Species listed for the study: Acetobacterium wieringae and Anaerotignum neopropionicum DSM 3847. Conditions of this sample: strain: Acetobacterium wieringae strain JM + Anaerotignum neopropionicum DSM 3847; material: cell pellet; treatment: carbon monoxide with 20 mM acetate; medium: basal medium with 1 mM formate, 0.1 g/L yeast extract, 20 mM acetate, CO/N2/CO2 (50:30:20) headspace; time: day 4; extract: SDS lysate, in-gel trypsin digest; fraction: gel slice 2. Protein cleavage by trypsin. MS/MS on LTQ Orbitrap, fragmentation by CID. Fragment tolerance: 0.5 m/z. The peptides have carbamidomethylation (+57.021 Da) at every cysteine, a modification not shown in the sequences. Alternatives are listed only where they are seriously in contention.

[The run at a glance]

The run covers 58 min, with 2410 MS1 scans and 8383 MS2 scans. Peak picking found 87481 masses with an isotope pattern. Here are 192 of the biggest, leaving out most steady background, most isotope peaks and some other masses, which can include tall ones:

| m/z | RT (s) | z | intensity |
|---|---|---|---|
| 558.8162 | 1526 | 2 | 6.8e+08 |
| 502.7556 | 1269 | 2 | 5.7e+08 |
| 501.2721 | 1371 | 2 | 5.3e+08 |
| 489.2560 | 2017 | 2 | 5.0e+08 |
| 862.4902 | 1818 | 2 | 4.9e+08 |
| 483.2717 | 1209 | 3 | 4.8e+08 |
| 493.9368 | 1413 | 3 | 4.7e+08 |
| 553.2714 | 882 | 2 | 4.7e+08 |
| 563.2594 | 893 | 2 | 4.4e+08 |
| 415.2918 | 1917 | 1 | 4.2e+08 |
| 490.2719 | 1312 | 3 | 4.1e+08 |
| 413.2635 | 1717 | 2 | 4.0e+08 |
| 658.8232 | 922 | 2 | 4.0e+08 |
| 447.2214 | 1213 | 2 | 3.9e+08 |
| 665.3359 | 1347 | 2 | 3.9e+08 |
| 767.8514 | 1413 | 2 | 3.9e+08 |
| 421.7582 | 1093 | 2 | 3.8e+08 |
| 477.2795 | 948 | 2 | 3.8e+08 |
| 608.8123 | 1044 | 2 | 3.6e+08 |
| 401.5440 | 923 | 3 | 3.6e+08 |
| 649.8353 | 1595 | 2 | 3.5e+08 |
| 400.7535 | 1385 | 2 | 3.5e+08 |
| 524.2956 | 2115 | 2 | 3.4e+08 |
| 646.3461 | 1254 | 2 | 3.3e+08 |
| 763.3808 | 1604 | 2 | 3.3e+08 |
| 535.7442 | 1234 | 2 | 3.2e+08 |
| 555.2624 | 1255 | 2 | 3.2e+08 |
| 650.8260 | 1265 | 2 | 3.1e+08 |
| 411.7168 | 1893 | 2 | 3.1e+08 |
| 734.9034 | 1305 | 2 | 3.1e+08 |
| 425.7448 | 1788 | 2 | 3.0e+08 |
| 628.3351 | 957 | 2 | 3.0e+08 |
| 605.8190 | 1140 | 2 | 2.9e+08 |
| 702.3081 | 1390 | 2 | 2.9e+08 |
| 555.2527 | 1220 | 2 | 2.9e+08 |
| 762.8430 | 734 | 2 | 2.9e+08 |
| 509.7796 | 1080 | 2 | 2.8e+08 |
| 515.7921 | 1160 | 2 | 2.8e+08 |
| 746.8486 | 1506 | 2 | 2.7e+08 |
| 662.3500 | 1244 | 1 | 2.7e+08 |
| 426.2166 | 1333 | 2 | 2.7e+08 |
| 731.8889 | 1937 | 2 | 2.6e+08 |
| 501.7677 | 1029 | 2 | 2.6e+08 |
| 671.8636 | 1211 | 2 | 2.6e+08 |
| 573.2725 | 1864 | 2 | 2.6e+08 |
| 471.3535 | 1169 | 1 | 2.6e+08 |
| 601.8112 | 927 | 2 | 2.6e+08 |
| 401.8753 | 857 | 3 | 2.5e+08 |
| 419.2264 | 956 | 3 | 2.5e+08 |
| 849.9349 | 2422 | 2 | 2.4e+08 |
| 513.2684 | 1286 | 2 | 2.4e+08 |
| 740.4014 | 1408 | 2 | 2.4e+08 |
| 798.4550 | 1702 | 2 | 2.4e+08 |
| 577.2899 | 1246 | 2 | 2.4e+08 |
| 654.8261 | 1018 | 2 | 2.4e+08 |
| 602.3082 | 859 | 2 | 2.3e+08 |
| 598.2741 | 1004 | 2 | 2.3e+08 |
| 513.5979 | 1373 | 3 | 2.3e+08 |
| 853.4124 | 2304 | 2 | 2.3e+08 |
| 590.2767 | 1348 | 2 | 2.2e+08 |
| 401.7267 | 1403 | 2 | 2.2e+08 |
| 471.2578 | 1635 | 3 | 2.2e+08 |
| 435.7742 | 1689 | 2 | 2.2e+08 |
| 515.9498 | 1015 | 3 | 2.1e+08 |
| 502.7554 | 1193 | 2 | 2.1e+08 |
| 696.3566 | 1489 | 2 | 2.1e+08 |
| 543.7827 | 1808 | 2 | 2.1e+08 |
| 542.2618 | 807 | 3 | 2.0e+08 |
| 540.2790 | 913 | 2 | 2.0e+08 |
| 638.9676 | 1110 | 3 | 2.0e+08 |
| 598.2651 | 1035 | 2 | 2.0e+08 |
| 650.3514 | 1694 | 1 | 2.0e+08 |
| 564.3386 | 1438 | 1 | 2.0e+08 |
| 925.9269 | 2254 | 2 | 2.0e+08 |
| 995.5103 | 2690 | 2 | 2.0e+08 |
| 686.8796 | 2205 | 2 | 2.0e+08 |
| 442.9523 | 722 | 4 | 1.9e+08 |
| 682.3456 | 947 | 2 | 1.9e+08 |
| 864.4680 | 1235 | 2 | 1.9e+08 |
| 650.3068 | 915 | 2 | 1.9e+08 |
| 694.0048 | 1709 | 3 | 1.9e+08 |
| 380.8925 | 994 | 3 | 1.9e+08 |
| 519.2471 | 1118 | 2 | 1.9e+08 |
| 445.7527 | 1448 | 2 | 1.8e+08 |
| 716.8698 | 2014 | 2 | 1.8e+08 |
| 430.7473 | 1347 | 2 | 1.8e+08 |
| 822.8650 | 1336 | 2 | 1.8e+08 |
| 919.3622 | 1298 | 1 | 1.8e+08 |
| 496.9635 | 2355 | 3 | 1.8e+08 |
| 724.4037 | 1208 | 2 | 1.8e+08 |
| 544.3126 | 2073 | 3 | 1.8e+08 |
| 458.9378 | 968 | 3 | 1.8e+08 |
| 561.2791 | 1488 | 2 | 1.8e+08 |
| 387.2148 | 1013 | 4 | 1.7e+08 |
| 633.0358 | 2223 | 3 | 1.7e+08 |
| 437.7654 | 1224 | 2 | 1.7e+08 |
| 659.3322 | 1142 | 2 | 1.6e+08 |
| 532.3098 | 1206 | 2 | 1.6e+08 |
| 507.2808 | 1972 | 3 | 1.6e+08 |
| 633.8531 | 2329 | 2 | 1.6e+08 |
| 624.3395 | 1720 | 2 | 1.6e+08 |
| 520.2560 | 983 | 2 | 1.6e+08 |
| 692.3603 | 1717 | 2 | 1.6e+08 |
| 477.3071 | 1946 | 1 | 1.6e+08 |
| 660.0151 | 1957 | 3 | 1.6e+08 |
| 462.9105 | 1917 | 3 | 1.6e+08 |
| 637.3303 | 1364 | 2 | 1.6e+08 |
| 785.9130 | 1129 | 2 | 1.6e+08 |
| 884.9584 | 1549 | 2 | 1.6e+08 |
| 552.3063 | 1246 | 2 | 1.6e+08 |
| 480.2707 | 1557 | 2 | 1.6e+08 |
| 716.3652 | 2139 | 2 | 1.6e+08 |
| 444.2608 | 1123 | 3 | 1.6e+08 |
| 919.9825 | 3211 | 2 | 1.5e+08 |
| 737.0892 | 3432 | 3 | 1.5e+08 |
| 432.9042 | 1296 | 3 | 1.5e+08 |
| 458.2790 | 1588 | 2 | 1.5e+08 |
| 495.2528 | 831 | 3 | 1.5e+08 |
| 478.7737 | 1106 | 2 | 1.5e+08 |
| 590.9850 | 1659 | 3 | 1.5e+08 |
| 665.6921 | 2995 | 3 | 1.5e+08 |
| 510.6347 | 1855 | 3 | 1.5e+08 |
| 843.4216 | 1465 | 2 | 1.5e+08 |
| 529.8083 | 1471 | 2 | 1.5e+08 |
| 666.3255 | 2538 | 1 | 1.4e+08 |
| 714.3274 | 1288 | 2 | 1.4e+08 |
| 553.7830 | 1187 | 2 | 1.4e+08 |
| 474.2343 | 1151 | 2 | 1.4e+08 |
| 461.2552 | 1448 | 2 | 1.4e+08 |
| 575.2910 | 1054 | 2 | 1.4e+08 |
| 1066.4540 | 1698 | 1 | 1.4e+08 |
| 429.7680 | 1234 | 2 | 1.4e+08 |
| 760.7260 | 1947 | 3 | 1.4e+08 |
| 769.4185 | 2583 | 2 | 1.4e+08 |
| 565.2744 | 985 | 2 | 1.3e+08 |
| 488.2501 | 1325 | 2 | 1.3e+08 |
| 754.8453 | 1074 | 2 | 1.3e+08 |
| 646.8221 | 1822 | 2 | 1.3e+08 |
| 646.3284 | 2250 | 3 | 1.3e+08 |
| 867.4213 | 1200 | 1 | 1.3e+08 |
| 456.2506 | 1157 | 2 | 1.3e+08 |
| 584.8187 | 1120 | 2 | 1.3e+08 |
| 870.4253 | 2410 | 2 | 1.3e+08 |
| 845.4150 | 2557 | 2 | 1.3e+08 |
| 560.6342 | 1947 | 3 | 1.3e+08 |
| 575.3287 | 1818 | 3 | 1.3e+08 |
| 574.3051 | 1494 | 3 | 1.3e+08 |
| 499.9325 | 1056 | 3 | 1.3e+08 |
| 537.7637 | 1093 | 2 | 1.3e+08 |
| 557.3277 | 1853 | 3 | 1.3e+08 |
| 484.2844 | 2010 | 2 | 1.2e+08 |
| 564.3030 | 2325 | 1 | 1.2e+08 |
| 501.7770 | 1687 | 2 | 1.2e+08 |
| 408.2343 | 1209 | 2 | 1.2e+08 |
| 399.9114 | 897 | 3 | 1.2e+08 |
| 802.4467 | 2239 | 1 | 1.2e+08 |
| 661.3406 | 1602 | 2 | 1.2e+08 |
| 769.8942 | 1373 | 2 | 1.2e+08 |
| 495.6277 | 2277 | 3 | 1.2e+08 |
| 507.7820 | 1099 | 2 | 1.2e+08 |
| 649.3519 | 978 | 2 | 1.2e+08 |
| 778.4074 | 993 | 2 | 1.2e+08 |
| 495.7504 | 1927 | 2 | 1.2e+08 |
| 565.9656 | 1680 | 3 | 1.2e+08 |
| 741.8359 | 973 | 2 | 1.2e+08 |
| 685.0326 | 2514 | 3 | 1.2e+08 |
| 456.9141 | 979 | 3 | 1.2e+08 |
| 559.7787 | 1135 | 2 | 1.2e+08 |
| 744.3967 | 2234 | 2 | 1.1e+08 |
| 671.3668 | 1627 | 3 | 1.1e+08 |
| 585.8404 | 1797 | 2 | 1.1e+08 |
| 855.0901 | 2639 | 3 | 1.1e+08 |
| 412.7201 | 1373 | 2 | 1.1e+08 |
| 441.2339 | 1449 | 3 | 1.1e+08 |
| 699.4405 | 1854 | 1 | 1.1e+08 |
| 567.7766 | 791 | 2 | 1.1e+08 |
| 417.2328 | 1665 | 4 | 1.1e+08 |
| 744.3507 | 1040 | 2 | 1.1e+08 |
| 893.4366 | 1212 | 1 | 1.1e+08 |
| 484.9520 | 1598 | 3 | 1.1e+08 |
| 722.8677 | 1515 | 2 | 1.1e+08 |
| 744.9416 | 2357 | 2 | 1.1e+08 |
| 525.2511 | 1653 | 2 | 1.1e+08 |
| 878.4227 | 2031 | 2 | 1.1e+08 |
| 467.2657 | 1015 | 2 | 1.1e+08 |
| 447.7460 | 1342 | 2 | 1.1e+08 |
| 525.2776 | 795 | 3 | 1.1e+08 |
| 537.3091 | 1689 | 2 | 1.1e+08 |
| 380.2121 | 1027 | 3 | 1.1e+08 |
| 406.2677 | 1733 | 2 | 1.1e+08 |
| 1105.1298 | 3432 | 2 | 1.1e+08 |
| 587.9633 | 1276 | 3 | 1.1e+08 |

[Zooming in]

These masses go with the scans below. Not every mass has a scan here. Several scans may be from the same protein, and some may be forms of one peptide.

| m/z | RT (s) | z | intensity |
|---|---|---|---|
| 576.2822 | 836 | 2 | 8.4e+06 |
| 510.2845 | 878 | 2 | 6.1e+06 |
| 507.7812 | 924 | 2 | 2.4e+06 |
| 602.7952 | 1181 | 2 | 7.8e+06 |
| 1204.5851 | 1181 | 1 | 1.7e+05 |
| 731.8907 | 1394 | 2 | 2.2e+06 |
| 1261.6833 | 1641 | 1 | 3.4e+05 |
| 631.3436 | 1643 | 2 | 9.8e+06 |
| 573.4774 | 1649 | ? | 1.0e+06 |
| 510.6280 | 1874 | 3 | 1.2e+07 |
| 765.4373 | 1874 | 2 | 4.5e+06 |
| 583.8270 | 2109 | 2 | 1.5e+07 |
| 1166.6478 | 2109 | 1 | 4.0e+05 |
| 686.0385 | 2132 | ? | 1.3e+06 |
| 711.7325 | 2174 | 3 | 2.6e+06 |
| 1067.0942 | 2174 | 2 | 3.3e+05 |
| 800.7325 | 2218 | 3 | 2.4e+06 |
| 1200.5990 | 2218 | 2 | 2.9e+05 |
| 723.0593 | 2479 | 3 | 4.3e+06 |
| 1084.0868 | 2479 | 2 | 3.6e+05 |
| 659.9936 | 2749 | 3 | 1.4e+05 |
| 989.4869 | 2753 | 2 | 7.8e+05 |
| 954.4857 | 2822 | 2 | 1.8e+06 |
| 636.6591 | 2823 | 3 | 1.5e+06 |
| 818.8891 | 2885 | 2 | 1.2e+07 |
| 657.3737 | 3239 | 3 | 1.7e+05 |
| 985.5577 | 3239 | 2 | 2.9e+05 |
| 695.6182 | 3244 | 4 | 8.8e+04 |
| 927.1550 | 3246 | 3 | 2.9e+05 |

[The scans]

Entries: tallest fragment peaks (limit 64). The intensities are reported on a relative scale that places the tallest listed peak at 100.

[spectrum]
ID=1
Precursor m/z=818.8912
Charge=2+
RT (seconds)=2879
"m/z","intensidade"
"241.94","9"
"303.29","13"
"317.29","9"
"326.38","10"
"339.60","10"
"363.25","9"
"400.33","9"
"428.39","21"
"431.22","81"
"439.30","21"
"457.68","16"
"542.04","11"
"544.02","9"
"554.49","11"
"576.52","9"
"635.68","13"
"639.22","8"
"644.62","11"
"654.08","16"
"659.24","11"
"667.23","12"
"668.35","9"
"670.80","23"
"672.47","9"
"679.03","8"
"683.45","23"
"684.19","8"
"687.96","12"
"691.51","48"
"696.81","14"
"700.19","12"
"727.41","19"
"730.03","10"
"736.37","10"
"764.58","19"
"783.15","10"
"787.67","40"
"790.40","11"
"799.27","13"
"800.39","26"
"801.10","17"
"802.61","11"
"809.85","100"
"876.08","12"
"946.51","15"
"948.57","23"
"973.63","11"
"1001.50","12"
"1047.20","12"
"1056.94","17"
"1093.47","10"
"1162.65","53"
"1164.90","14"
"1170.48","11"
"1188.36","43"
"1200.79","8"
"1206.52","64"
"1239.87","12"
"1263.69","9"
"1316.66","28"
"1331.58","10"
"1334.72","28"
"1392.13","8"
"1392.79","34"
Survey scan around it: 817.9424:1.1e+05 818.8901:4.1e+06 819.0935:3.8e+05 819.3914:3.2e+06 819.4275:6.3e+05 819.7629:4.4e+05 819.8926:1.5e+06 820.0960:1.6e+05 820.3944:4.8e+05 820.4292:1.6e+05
What each peak is: none made
Sequence: not identified

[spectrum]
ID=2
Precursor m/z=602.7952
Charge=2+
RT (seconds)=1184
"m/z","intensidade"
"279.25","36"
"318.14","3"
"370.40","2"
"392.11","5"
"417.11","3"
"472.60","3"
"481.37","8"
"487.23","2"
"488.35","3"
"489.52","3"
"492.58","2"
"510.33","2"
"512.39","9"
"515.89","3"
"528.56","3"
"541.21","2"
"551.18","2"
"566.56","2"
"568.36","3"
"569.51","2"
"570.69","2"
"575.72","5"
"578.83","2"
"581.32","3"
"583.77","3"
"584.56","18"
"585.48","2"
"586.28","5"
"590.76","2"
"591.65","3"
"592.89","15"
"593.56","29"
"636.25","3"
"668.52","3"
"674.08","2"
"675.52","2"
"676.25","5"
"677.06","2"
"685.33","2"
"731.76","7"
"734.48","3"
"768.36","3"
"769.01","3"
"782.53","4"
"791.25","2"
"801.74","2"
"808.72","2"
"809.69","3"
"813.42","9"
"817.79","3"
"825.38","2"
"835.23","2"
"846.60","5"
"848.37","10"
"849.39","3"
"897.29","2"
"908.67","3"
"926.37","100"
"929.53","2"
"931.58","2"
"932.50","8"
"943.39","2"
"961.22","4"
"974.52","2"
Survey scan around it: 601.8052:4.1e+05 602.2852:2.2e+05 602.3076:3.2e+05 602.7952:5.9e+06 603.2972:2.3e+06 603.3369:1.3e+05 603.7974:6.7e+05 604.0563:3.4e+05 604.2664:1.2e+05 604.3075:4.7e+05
What each peak is: y2 (279.25), y3 (392.11), y8 (932.50), b4 (370.40), b8 (813.42), b9 (926.37), b10(2+) (512.39), precursor-18(2+) (593.56)
Sequence: GSKPDEAQIPY (prob. 99%)
Protein: DAK2 domain-containing protein (LNN31_11380, A0ABY6HD25)

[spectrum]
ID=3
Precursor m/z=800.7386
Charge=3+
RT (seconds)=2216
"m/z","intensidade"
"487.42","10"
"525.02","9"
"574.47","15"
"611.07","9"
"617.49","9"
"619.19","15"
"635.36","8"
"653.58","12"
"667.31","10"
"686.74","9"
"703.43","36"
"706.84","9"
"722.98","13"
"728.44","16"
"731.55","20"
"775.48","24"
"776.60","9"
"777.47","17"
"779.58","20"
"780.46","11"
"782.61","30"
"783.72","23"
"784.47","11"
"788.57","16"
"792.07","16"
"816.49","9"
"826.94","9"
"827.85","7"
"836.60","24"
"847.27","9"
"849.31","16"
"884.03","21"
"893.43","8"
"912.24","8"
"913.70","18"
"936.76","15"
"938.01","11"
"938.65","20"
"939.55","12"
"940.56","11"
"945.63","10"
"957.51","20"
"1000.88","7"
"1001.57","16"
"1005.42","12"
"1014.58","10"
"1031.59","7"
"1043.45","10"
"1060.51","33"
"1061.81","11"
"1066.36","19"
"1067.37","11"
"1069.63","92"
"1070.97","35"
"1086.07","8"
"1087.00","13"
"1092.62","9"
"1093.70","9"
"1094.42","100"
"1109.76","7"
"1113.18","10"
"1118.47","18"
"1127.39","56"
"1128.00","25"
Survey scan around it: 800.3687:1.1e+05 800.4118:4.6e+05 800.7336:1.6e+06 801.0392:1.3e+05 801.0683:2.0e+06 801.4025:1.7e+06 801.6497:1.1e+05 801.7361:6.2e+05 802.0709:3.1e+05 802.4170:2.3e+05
What each peak is: y4 (487.42), y5 (574.47), y6 (703.43), y7 (816.49), y8 (945.63), y9 (1060.51), y13(2+) (777.47), y14(2+) (826.94), y15(2+) (884.03), y18(2+) (1069.63), b12(2+) (728.44), b14(2+) (849.31), b16(2+) (957.51), b17(2+) (1014.58), b18(2+) (1070.97), b19(2+) (1127.39)
Sequence: YVEELNVDKSYDEIESNIIK (prob. 90%)
Protein: V-type ATP synthase alpha chain (ntpA, A0A136WD36, Anaerotignum neopropionicum)

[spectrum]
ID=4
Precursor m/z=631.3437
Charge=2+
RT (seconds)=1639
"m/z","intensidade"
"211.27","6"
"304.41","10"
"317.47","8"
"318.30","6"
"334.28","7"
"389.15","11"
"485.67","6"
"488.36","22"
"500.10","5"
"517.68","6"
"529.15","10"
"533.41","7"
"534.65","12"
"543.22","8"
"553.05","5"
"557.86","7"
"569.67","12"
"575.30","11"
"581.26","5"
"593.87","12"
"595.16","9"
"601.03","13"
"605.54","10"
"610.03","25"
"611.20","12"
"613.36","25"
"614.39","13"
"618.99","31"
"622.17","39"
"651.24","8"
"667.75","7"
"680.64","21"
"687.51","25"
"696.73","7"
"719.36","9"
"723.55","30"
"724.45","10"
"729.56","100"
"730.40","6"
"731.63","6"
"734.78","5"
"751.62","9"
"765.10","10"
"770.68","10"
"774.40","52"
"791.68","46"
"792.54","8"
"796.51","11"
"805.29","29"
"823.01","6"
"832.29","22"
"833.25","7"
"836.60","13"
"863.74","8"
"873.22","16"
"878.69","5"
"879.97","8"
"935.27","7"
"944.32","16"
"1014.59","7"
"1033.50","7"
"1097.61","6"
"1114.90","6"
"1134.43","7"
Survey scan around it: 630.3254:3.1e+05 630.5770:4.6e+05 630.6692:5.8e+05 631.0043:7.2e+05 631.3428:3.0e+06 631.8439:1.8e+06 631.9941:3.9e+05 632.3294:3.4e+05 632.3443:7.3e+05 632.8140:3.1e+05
What each peak is: y5 (533.41), y7 (687.51), y8 (774.40), y9 (873.22), y10 (944.32), b4 (389.15), b5 (488.36), b6 (575.30), b8 (729.56), b11 (1014.59), b12-18 (1097.61), precursor-18(2+) (622.17), b8 iso1 (730.40)
Sequence: GFIAVSPGDGLTK (prob. 99%)
Protein: DAK2 domain-containing protein (LNN31_11380, A0ABY6HD25)

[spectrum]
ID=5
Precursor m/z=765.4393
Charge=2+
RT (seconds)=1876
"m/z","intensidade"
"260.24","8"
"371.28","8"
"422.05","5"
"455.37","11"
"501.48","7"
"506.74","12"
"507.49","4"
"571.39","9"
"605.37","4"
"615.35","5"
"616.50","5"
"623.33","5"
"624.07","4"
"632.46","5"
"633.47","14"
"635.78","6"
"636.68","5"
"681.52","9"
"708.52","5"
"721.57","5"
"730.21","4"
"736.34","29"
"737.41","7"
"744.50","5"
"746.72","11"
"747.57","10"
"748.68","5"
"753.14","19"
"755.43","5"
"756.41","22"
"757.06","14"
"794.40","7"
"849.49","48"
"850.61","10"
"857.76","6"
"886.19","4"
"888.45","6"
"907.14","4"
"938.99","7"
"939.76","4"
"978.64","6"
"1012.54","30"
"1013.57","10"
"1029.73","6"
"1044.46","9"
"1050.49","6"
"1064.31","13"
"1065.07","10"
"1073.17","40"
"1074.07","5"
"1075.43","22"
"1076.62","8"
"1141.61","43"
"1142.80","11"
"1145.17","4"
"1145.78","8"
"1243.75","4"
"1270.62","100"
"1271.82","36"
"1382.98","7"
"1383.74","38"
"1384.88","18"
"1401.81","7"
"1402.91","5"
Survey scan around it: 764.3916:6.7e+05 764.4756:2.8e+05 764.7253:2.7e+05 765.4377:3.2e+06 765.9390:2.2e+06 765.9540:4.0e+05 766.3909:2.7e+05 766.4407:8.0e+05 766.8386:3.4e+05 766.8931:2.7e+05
What each peak is: y2 (260.24), y6 (794.40), y8 (978.64), y9 (1075.43), b4 (455.37), b6 (623.33), b7 (736.34), b8 (849.49), b9 (1012.54), b9(2+) (506.74), b10 (1141.61), b10(2+) (571.39), b11 (1270.62), b12 (1383.74), y3-18 (371.28), b6-18 (605.37), precursor-18(2+) (756.41), b7 iso1 (737.41), b8 iso1 (850.61), b9 iso1 (1013.57), y9 iso1 (1076.62), b10 iso1 (1142.80), b11 iso1 (1271.82), b12 iso1 (1384.88)
Sequence: ANLRPAILYEELK (prob. 99%)
Protein: 3-isopropylmalate dehydrogenase (leuB, A0ABY6HBA0)

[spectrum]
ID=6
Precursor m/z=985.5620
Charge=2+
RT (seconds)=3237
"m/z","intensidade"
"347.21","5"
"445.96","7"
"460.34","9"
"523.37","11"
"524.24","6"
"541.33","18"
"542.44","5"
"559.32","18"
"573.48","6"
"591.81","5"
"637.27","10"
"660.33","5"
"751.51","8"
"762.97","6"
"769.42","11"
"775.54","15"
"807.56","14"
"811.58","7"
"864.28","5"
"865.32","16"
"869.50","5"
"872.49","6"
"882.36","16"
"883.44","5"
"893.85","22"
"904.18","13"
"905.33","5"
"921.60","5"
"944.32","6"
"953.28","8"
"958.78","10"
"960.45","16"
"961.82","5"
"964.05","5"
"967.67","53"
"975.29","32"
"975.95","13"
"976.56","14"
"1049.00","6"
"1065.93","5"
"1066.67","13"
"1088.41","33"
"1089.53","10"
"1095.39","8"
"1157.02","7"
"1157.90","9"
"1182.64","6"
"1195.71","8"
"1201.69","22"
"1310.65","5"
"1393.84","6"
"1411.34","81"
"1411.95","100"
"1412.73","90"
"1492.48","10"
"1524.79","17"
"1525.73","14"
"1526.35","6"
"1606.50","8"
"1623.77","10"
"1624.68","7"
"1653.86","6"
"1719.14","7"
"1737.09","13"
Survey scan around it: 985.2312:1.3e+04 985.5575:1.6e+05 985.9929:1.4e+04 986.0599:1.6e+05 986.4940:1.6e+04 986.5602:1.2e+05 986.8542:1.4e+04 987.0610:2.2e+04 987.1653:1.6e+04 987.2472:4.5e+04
What each peak is: y3 (347.21), y4 (460.34), y5 (573.48), y6 (660.33), y7 (775.54), y9 (975.29), y10 (1088.41), y11 (1201.69), y13 (1411.95), y14 (1524.79), y14(2+) (762.97), y15 (1653.86), b5 (559.32), b7 (769.42), b8 (882.36), b10 (1066.67), b11 (1195.71), b12 (1310.65), b15 (1623.77), y13-18 (1393.84), b5-18 (541.33), b7-18 (751.51), b8-17 (865.32), b16-18 (1719.14), b16 or y16-18 (1737.09), precursor-18(2+) (976.56), b8 iso1 (883.44), y10 iso1 (1089.53), y14 iso1 (1525.73), b15 iso1 (1624.68)
Sequence: NTTELPIILAEDSILLSK (prob. 99%)
Protein: Stage 0 sporulation protein A homolog (cheV, A0A136WJ03, Anaerotignum neopropionicum)

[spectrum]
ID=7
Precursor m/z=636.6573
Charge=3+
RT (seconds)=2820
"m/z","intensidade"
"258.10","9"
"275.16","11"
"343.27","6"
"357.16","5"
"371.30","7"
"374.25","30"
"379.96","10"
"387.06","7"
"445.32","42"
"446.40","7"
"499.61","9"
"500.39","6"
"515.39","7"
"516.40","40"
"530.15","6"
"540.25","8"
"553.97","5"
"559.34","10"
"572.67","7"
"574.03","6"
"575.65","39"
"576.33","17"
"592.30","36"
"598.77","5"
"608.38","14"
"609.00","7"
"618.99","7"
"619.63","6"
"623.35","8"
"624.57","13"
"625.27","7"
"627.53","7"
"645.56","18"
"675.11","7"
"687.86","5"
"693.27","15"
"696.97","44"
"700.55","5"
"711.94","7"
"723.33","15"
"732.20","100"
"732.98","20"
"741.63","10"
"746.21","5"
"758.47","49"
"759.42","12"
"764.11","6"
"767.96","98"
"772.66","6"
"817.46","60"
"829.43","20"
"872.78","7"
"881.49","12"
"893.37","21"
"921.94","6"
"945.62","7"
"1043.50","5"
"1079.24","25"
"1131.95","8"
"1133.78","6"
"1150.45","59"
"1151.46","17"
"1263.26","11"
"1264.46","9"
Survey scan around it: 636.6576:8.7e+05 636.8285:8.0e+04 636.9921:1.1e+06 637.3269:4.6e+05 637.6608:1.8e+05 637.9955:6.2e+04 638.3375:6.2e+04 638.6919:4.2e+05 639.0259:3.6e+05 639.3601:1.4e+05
What each peak is: y2 (275.16), y3 (374.25), y4 (445.32), y5 (516.40), y7 (758.47), y7(2+) (379.96), y8 (829.43), y12(2+) (608.38), b5 (592.30), b6 (693.27), b8 (893.37), b10(2+) (540.25), b11 (1150.45), b11(2+) (575.65), b13(2+) (696.97), b14(2+) (732.20), b15(2+) (767.96), b16(2+) (817.46), b17(2+) (881.49), y2-17 (258.10), y3-17 (357.16), b12-18(2+) (623.35), b13-18(2+) (687.86), b14-18(2+) (723.33), y4 iso1 (446.40), y7 iso1 (759.42), b11 iso1 (1151.46)
Sequence: YSLDLTAEADAIEAAVQK (prob. 99%)
Protein: 3-isopropylmalate dehydrogenase (leuB, A0ABY6HBA0)

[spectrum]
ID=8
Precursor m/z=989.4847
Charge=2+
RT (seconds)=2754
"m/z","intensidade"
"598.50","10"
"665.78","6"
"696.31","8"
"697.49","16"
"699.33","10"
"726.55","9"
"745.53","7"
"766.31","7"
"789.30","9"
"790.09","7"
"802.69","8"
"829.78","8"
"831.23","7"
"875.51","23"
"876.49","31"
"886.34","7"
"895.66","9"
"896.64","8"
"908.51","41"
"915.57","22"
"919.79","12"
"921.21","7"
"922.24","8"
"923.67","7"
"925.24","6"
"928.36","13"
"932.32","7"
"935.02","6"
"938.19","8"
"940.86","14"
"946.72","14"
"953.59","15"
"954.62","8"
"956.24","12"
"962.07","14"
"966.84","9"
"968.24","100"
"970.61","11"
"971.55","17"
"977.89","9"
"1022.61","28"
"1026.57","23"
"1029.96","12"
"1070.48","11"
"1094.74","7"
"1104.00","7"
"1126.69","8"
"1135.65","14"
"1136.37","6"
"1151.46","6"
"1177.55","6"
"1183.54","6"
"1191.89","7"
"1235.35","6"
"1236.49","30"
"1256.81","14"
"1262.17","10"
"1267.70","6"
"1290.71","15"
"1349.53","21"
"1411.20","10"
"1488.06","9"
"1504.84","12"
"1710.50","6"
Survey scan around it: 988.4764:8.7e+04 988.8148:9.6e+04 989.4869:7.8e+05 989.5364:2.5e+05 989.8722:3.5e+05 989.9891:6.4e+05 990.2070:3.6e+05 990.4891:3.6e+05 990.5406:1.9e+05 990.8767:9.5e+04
What each peak is: y6 (696.31), y8 (908.51), y9 (1022.61), y11 (1236.49), y12 (1349.53), y17(2+) (932.32), b9 (956.24), b10 (1070.48)
Sequence: NSQEGILDVNPDGFGFLR (prob. 90%)
Protein: Transcription termination factor Rho (rho, A0A1F2PK43)

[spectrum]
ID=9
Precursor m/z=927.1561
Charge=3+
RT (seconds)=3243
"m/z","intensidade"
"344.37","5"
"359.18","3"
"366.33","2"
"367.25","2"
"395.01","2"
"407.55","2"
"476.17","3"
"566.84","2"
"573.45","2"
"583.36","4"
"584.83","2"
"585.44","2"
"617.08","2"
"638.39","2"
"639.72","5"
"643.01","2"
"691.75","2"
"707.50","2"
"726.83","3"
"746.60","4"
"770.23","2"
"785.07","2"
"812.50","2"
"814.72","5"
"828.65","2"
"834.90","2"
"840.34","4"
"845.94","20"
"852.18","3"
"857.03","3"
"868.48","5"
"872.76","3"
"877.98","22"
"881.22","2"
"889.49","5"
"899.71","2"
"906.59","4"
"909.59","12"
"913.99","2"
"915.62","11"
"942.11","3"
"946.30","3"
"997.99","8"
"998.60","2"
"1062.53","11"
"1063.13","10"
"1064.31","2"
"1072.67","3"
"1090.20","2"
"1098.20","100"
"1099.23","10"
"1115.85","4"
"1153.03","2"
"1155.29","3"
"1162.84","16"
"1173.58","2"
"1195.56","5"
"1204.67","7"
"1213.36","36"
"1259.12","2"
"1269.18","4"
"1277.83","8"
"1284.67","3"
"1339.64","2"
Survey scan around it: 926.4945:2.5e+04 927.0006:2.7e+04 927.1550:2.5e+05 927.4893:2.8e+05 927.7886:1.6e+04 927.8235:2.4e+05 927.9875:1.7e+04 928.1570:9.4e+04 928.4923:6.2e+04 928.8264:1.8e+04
What each peak is: y10 (1072.67), y12 (1284.67), y12(2+) (643.01), y18(2+) (997.99), y19(2+) (1062.53), y20(2+) (1098.20), y21(2+) (1162.84), y22(2+) (1213.36), y3-18 (359.18)
Sequence: LLQTEAELQEIVQLVGVDSLSHSDR (prob. 90%)
Protein: V-type ATP synthase alpha chain (ntpA, A0A136WD36, Anaerotignum neopropionicum)

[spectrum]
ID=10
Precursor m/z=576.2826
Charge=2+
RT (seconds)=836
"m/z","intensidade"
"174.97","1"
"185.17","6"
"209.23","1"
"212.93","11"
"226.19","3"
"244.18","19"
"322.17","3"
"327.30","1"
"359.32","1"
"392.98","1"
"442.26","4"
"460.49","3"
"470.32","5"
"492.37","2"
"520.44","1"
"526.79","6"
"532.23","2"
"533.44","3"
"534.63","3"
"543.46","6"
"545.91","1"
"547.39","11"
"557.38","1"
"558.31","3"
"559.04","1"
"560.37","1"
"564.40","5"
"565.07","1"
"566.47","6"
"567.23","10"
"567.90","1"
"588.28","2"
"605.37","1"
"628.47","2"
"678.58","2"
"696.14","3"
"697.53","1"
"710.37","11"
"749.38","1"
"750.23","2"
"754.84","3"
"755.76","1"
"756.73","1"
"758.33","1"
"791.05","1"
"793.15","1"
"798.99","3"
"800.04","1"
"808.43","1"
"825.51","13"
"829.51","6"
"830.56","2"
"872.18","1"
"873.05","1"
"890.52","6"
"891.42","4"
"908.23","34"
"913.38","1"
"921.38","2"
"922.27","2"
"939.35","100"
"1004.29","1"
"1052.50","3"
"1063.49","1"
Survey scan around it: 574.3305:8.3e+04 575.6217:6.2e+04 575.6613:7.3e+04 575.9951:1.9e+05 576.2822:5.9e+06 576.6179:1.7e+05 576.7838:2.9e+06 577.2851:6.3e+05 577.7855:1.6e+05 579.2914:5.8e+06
What each peak is: y7 (825.51), y8 (939.35), y8(2+) (470.32), b2 (212.93), a2 (185.17), precursor-18(2+) (567.23)
Sequence: IVNM[Oxidation]ADM[Oxidation]LGR (prob. 50%)
Protein: Methyl-accepting chemotaxis protein IV (tap_25, A0A1F2PEQ3), if the peptide is right

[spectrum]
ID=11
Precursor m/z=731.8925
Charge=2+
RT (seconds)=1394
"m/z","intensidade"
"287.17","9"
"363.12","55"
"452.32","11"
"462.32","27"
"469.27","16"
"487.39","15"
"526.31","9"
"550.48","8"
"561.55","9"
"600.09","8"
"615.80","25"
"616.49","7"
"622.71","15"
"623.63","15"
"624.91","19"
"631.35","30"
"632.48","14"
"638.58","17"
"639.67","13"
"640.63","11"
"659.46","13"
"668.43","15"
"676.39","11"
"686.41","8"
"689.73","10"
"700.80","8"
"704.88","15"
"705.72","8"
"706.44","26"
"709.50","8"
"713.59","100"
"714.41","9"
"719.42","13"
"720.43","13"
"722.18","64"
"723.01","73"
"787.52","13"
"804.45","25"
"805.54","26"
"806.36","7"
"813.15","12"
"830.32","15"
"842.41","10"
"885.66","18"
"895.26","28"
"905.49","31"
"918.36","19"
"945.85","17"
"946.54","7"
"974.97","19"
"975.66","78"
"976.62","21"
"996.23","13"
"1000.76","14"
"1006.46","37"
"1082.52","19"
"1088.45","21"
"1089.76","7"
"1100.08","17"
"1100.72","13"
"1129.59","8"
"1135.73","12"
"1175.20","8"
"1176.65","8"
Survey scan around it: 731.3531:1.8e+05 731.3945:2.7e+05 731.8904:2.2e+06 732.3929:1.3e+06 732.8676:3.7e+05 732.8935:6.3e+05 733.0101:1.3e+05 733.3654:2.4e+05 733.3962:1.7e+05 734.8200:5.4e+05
What each peak is: y3 (363.12), y4 (462.32), y6 (676.39), y7 (804.45), y8 (905.49), y9 (1006.46), y11(2+) (624.91), b6 (659.46), b7 (787.52), b10 (1100.72), b10-18 (1082.52), a6 (631.35), precursor-18(2+) (723.01)
Sequence: ITLETTQDVVSTR (prob. 99%)
Protein: Transcription termination factor Rho (rho, A0A1F2PK43)

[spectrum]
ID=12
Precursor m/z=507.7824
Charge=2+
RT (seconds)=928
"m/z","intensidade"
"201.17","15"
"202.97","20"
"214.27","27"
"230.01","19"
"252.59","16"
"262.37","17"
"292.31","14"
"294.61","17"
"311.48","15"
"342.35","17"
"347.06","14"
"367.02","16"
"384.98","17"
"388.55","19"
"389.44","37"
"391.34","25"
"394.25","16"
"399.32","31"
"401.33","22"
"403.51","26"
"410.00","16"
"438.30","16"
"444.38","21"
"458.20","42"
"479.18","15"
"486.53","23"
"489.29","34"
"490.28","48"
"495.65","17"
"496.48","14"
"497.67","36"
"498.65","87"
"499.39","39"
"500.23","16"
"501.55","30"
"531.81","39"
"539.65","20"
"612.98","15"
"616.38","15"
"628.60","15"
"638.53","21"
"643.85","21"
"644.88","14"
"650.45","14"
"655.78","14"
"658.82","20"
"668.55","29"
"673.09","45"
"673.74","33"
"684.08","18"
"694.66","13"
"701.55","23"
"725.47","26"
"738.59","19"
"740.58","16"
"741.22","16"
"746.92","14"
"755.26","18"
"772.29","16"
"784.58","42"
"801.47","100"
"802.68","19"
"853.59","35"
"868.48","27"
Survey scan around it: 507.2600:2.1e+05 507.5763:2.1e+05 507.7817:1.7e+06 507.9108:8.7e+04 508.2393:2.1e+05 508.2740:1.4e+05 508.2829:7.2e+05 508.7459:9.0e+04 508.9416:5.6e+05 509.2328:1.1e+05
What each peak is: y4 (388.55), y5 (501.55), y6 (616.38), y7 (673.74), y8 (801.47), y8(2+) (401.33), y9(2+) (458.20), b2 (214.27), b3 (342.35), b4 (399.32), b9 (868.48), precursor-18(2+) (498.65)
Sequence: VNQGDIGAIK (prob. 99%)
Protein: Putative nitroreductase TM1586 domain-containing protein (FXB42_02445, A0A5D0WWD1)

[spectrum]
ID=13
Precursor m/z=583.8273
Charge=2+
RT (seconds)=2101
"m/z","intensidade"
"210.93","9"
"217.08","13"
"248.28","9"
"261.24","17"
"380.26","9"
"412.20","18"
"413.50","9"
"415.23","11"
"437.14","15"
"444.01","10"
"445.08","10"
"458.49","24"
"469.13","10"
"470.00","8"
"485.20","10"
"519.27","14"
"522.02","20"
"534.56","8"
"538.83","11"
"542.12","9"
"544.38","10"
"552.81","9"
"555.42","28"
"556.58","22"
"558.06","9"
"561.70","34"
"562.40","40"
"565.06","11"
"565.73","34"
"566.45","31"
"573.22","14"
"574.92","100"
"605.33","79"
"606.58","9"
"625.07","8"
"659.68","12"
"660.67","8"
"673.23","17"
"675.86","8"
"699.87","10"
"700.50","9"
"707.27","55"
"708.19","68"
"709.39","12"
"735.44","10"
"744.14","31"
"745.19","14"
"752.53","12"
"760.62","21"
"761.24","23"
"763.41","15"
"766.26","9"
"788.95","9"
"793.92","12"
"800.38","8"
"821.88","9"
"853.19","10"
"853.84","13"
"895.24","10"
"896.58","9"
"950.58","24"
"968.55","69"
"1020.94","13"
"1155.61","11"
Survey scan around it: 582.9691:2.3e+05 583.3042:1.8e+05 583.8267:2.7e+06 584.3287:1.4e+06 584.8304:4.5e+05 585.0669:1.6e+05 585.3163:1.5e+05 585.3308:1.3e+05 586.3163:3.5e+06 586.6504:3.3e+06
What each peak is: y2 (248.28), y4 (458.49), y5 (605.33), y6 (752.53), y8 (968.55), y9(2+) (534.56), b4 (415.23), b5 (562.40), y6-17 (735.44), y8-18 (950.58), b5-18 (544.38), precursor-18(2+) (574.92)
Sequence: VVDTFFPITK (prob. 99%)
Protein: V-type ATP synthase alpha chain (ntpA, A0A136WD36, Anaerotignum neopropionicum)

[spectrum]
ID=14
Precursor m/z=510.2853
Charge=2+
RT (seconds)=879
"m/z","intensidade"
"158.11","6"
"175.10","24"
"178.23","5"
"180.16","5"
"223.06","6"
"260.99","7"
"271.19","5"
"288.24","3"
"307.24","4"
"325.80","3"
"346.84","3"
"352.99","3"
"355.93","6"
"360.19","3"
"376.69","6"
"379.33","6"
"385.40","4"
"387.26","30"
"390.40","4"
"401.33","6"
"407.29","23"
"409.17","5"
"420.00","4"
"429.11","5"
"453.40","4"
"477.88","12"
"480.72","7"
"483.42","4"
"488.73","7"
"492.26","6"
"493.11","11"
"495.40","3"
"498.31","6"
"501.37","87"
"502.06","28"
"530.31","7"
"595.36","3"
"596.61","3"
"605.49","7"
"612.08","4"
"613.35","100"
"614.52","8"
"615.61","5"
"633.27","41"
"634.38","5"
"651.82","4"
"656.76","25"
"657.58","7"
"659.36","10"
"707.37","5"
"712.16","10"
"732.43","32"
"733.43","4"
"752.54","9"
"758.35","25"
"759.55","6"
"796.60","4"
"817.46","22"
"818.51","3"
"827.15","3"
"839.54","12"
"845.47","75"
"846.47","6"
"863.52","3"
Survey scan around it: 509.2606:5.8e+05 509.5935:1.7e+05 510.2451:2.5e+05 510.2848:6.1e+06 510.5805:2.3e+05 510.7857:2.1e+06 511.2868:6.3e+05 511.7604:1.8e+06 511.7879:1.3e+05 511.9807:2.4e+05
What each peak is: y1 (175.10), y2 (288.24), y3 (387.26), y5 (613.35), b3 (407.29), b5 (633.27), b6 (732.43), b7 (845.47), y1-17 (158.11), y2-17 (271.19), y4-18 (498.31), y5-18 (595.36), y7-17 (839.54), a2 (223.06), a7 (817.46), precursor-18(2+) (501.37), precursor-17(2+) (502.06), y5 iso1 (614.52), b5 iso1 (634.38), b6 iso1 (733.43), b7 iso1 (846.47)
Sequence: YSRPEVLR (prob. 95%)
Protein: 3-isopropylmalate dehydrogenase (leuB, A0ABY6HBA0)

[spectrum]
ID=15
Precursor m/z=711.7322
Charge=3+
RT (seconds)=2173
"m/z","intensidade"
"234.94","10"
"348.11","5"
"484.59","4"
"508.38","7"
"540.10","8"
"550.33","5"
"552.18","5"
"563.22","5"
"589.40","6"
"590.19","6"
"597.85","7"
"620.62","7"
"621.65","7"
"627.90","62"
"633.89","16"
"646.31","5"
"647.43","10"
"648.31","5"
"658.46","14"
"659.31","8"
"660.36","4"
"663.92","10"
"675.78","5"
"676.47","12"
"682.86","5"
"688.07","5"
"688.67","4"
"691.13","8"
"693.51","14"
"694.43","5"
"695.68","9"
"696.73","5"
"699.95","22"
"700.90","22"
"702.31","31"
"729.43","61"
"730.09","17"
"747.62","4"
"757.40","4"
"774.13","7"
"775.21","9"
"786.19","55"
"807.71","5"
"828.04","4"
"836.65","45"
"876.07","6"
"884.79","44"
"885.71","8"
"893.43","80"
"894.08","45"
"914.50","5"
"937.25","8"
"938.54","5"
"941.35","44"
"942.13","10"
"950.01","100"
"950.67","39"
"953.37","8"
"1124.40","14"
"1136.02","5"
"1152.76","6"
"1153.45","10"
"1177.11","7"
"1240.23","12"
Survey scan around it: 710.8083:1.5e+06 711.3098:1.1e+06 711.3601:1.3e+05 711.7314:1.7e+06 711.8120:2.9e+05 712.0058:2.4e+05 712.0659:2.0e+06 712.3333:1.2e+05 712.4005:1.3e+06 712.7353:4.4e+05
What each peak is: y10(2+) (550.33), y14(2+) (729.43), y15(2+) (786.19), y16(2+) (836.65), y17(2+) (893.43), y18(2+) (950.01), y18(3+) (633.89), b2 (234.94), b3 (348.11), b5 (563.22), b6 (676.47), b6-18 (658.46)
Sequence: AYLNTLGDSVVVVKDDAIIK (prob. 90%)
Protein: DAK2 domain-containing protein (LNN31_11380, A0ABY6HD25)

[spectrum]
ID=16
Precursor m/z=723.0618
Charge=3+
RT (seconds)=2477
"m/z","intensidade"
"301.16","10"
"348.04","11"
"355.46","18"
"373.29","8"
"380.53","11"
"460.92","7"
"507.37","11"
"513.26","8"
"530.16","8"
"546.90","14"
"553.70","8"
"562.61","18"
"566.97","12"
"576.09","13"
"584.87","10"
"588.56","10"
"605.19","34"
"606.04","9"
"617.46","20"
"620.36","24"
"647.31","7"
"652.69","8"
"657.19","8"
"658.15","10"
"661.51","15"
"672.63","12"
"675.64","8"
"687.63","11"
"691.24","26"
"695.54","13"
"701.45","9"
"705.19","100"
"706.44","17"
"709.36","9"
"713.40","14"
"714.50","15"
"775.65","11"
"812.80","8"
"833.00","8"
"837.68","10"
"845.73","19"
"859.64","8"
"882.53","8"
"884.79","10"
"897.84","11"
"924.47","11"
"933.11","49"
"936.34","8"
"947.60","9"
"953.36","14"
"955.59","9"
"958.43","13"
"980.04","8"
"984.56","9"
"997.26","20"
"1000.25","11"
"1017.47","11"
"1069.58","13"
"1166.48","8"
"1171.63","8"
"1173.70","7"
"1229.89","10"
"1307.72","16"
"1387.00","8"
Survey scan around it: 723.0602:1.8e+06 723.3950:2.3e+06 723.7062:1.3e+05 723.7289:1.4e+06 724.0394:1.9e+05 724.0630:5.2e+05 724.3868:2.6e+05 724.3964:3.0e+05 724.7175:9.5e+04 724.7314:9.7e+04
What each peak is: y3 (373.29), y5 (617.46), y7 (845.73), y9 (1017.47), y16(2+) (884.79), y17(2+) (933.11), b5 (513.26), b11(2+) (576.09), b17(2+) (897.84), b18(2+) (947.60), b19(2+) (997.26), b11-18(2+) (566.97), b14-18(2+) (709.36)
Sequence: AACPLKPEIIGDGLDIMVVR (prob. 99%)
Protein: 3-isopropylmalate dehydrogenase (leuB, A0ABY6HBA0)

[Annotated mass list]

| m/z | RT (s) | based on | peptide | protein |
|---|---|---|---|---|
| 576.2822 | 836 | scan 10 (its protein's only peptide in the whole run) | IVNM[Oxidation]ADM[Oxidation]LGR (uncertain) | Methyl-accepting chemotaxis protein IV (A0A1F2PEQ3), if the peptide is right (rests on one peptide) |
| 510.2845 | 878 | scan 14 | YSRPEVLR | leuB |
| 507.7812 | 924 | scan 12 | VNQGDIGAIK | Putative nitroreductase TM1586 domain-containing protein (A0A5D0WWD1) |
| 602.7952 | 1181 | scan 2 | GSKPDEAQIPY | DAK2 domain-containing protein (A0ABY6HD25) |
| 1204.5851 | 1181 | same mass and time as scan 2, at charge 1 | GSKPDEAQIPY | DAK2 domain-containing protein (A0ABY6HD25) |
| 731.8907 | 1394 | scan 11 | ITLETTQDVVSTR | rho |
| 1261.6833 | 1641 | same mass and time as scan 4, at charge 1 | GFIAVSPGDGLTK | DAK2 domain-containing protein (A0ABY6HD25) |
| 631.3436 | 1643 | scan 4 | GFIAVSPGDGLTK | DAK2 domain-containing protein (A0ABY6HD25) |
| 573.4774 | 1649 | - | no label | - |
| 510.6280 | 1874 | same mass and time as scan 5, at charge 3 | ANLRPAILYEELK | leuB |
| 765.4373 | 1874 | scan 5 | ANLRPAILYEELK | leuB |
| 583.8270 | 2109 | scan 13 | VVDTFFPITK | ntpA |
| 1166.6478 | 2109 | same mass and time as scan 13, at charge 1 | VVDTFFPITK | ntpA |
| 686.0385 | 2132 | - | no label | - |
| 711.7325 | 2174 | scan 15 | AYLNTLGDSVVVVKDDAIIK | DAK2 domain-containing protein (A0ABY6HD25) |
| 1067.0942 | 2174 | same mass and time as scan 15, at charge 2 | AYLNTLGDSVVVVKDDAIIK | DAK2 domain-containing protein (A0ABY6HD25) |
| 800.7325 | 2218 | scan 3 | YVEELNVDKSYDEIESNIIK | ntpA |
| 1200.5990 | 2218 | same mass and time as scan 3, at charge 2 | YVEELNVDKSYDEIESNIIK | ntpA |
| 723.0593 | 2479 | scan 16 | AACPLKPEIIGDGLDIMVVR | leuB |
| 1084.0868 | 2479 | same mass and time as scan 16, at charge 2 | AACPLKPEIIGDGLDIMVVR | leuB |
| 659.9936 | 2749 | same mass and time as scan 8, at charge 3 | NSQEGILDVNPDGFGFLR | rho |
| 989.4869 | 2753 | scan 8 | NSQEGILDVNPDGFGFLR | rho |
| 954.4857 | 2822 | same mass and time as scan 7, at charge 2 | YSLDLTAEADAIEAAVQK | leuB |
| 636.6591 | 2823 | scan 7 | YSLDLTAEADAIEAAVQK | leuB |
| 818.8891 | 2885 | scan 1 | no label | - |
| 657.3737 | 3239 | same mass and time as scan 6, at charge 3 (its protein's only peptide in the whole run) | NTTELPIILAEDSILLSK | cheV (rests on one peptide) |
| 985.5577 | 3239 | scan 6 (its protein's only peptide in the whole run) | NTTELPIILAEDSILLSK | cheV (rests on one peptide) |
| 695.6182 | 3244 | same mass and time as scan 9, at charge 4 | LLQTEAELQEIVQLVGVDSLSHSDR | ntpA |
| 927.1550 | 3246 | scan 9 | LLQTEAELQEIVQLVGVDSLSHSDR | ntpA |

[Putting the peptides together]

- Scans 2, 4 and 15: 3 peptides of DAK2 domain-containing protein (LNN31_11380, A0ABY6HD25). These scans cover residues 256-275 and 312-335 of its 537 residues.
- Scans 3, 9 and 13: 3 peptides of V-type ATP synthase alpha chain (ntpA, A0A136WD36, Anaerotignum neopropionicum). These scans cover residues 215-224, 463-487 and 559-578 of its 591 residues.
- Scans 5, 7, 14 and 16: 4 peptides of 3-isopropylmalate dehydrogenase (leuB, A0ABY6HBA0). These scans cover residues 103-135, 160-167 and 304-321 of its 353 residues.
- Scans 8 and 11: 2 peptides of Transcription termination factor Rho (rho, A0A1F2PK43). These scans cover residues 211-228 and 305-317 of its 582 residues.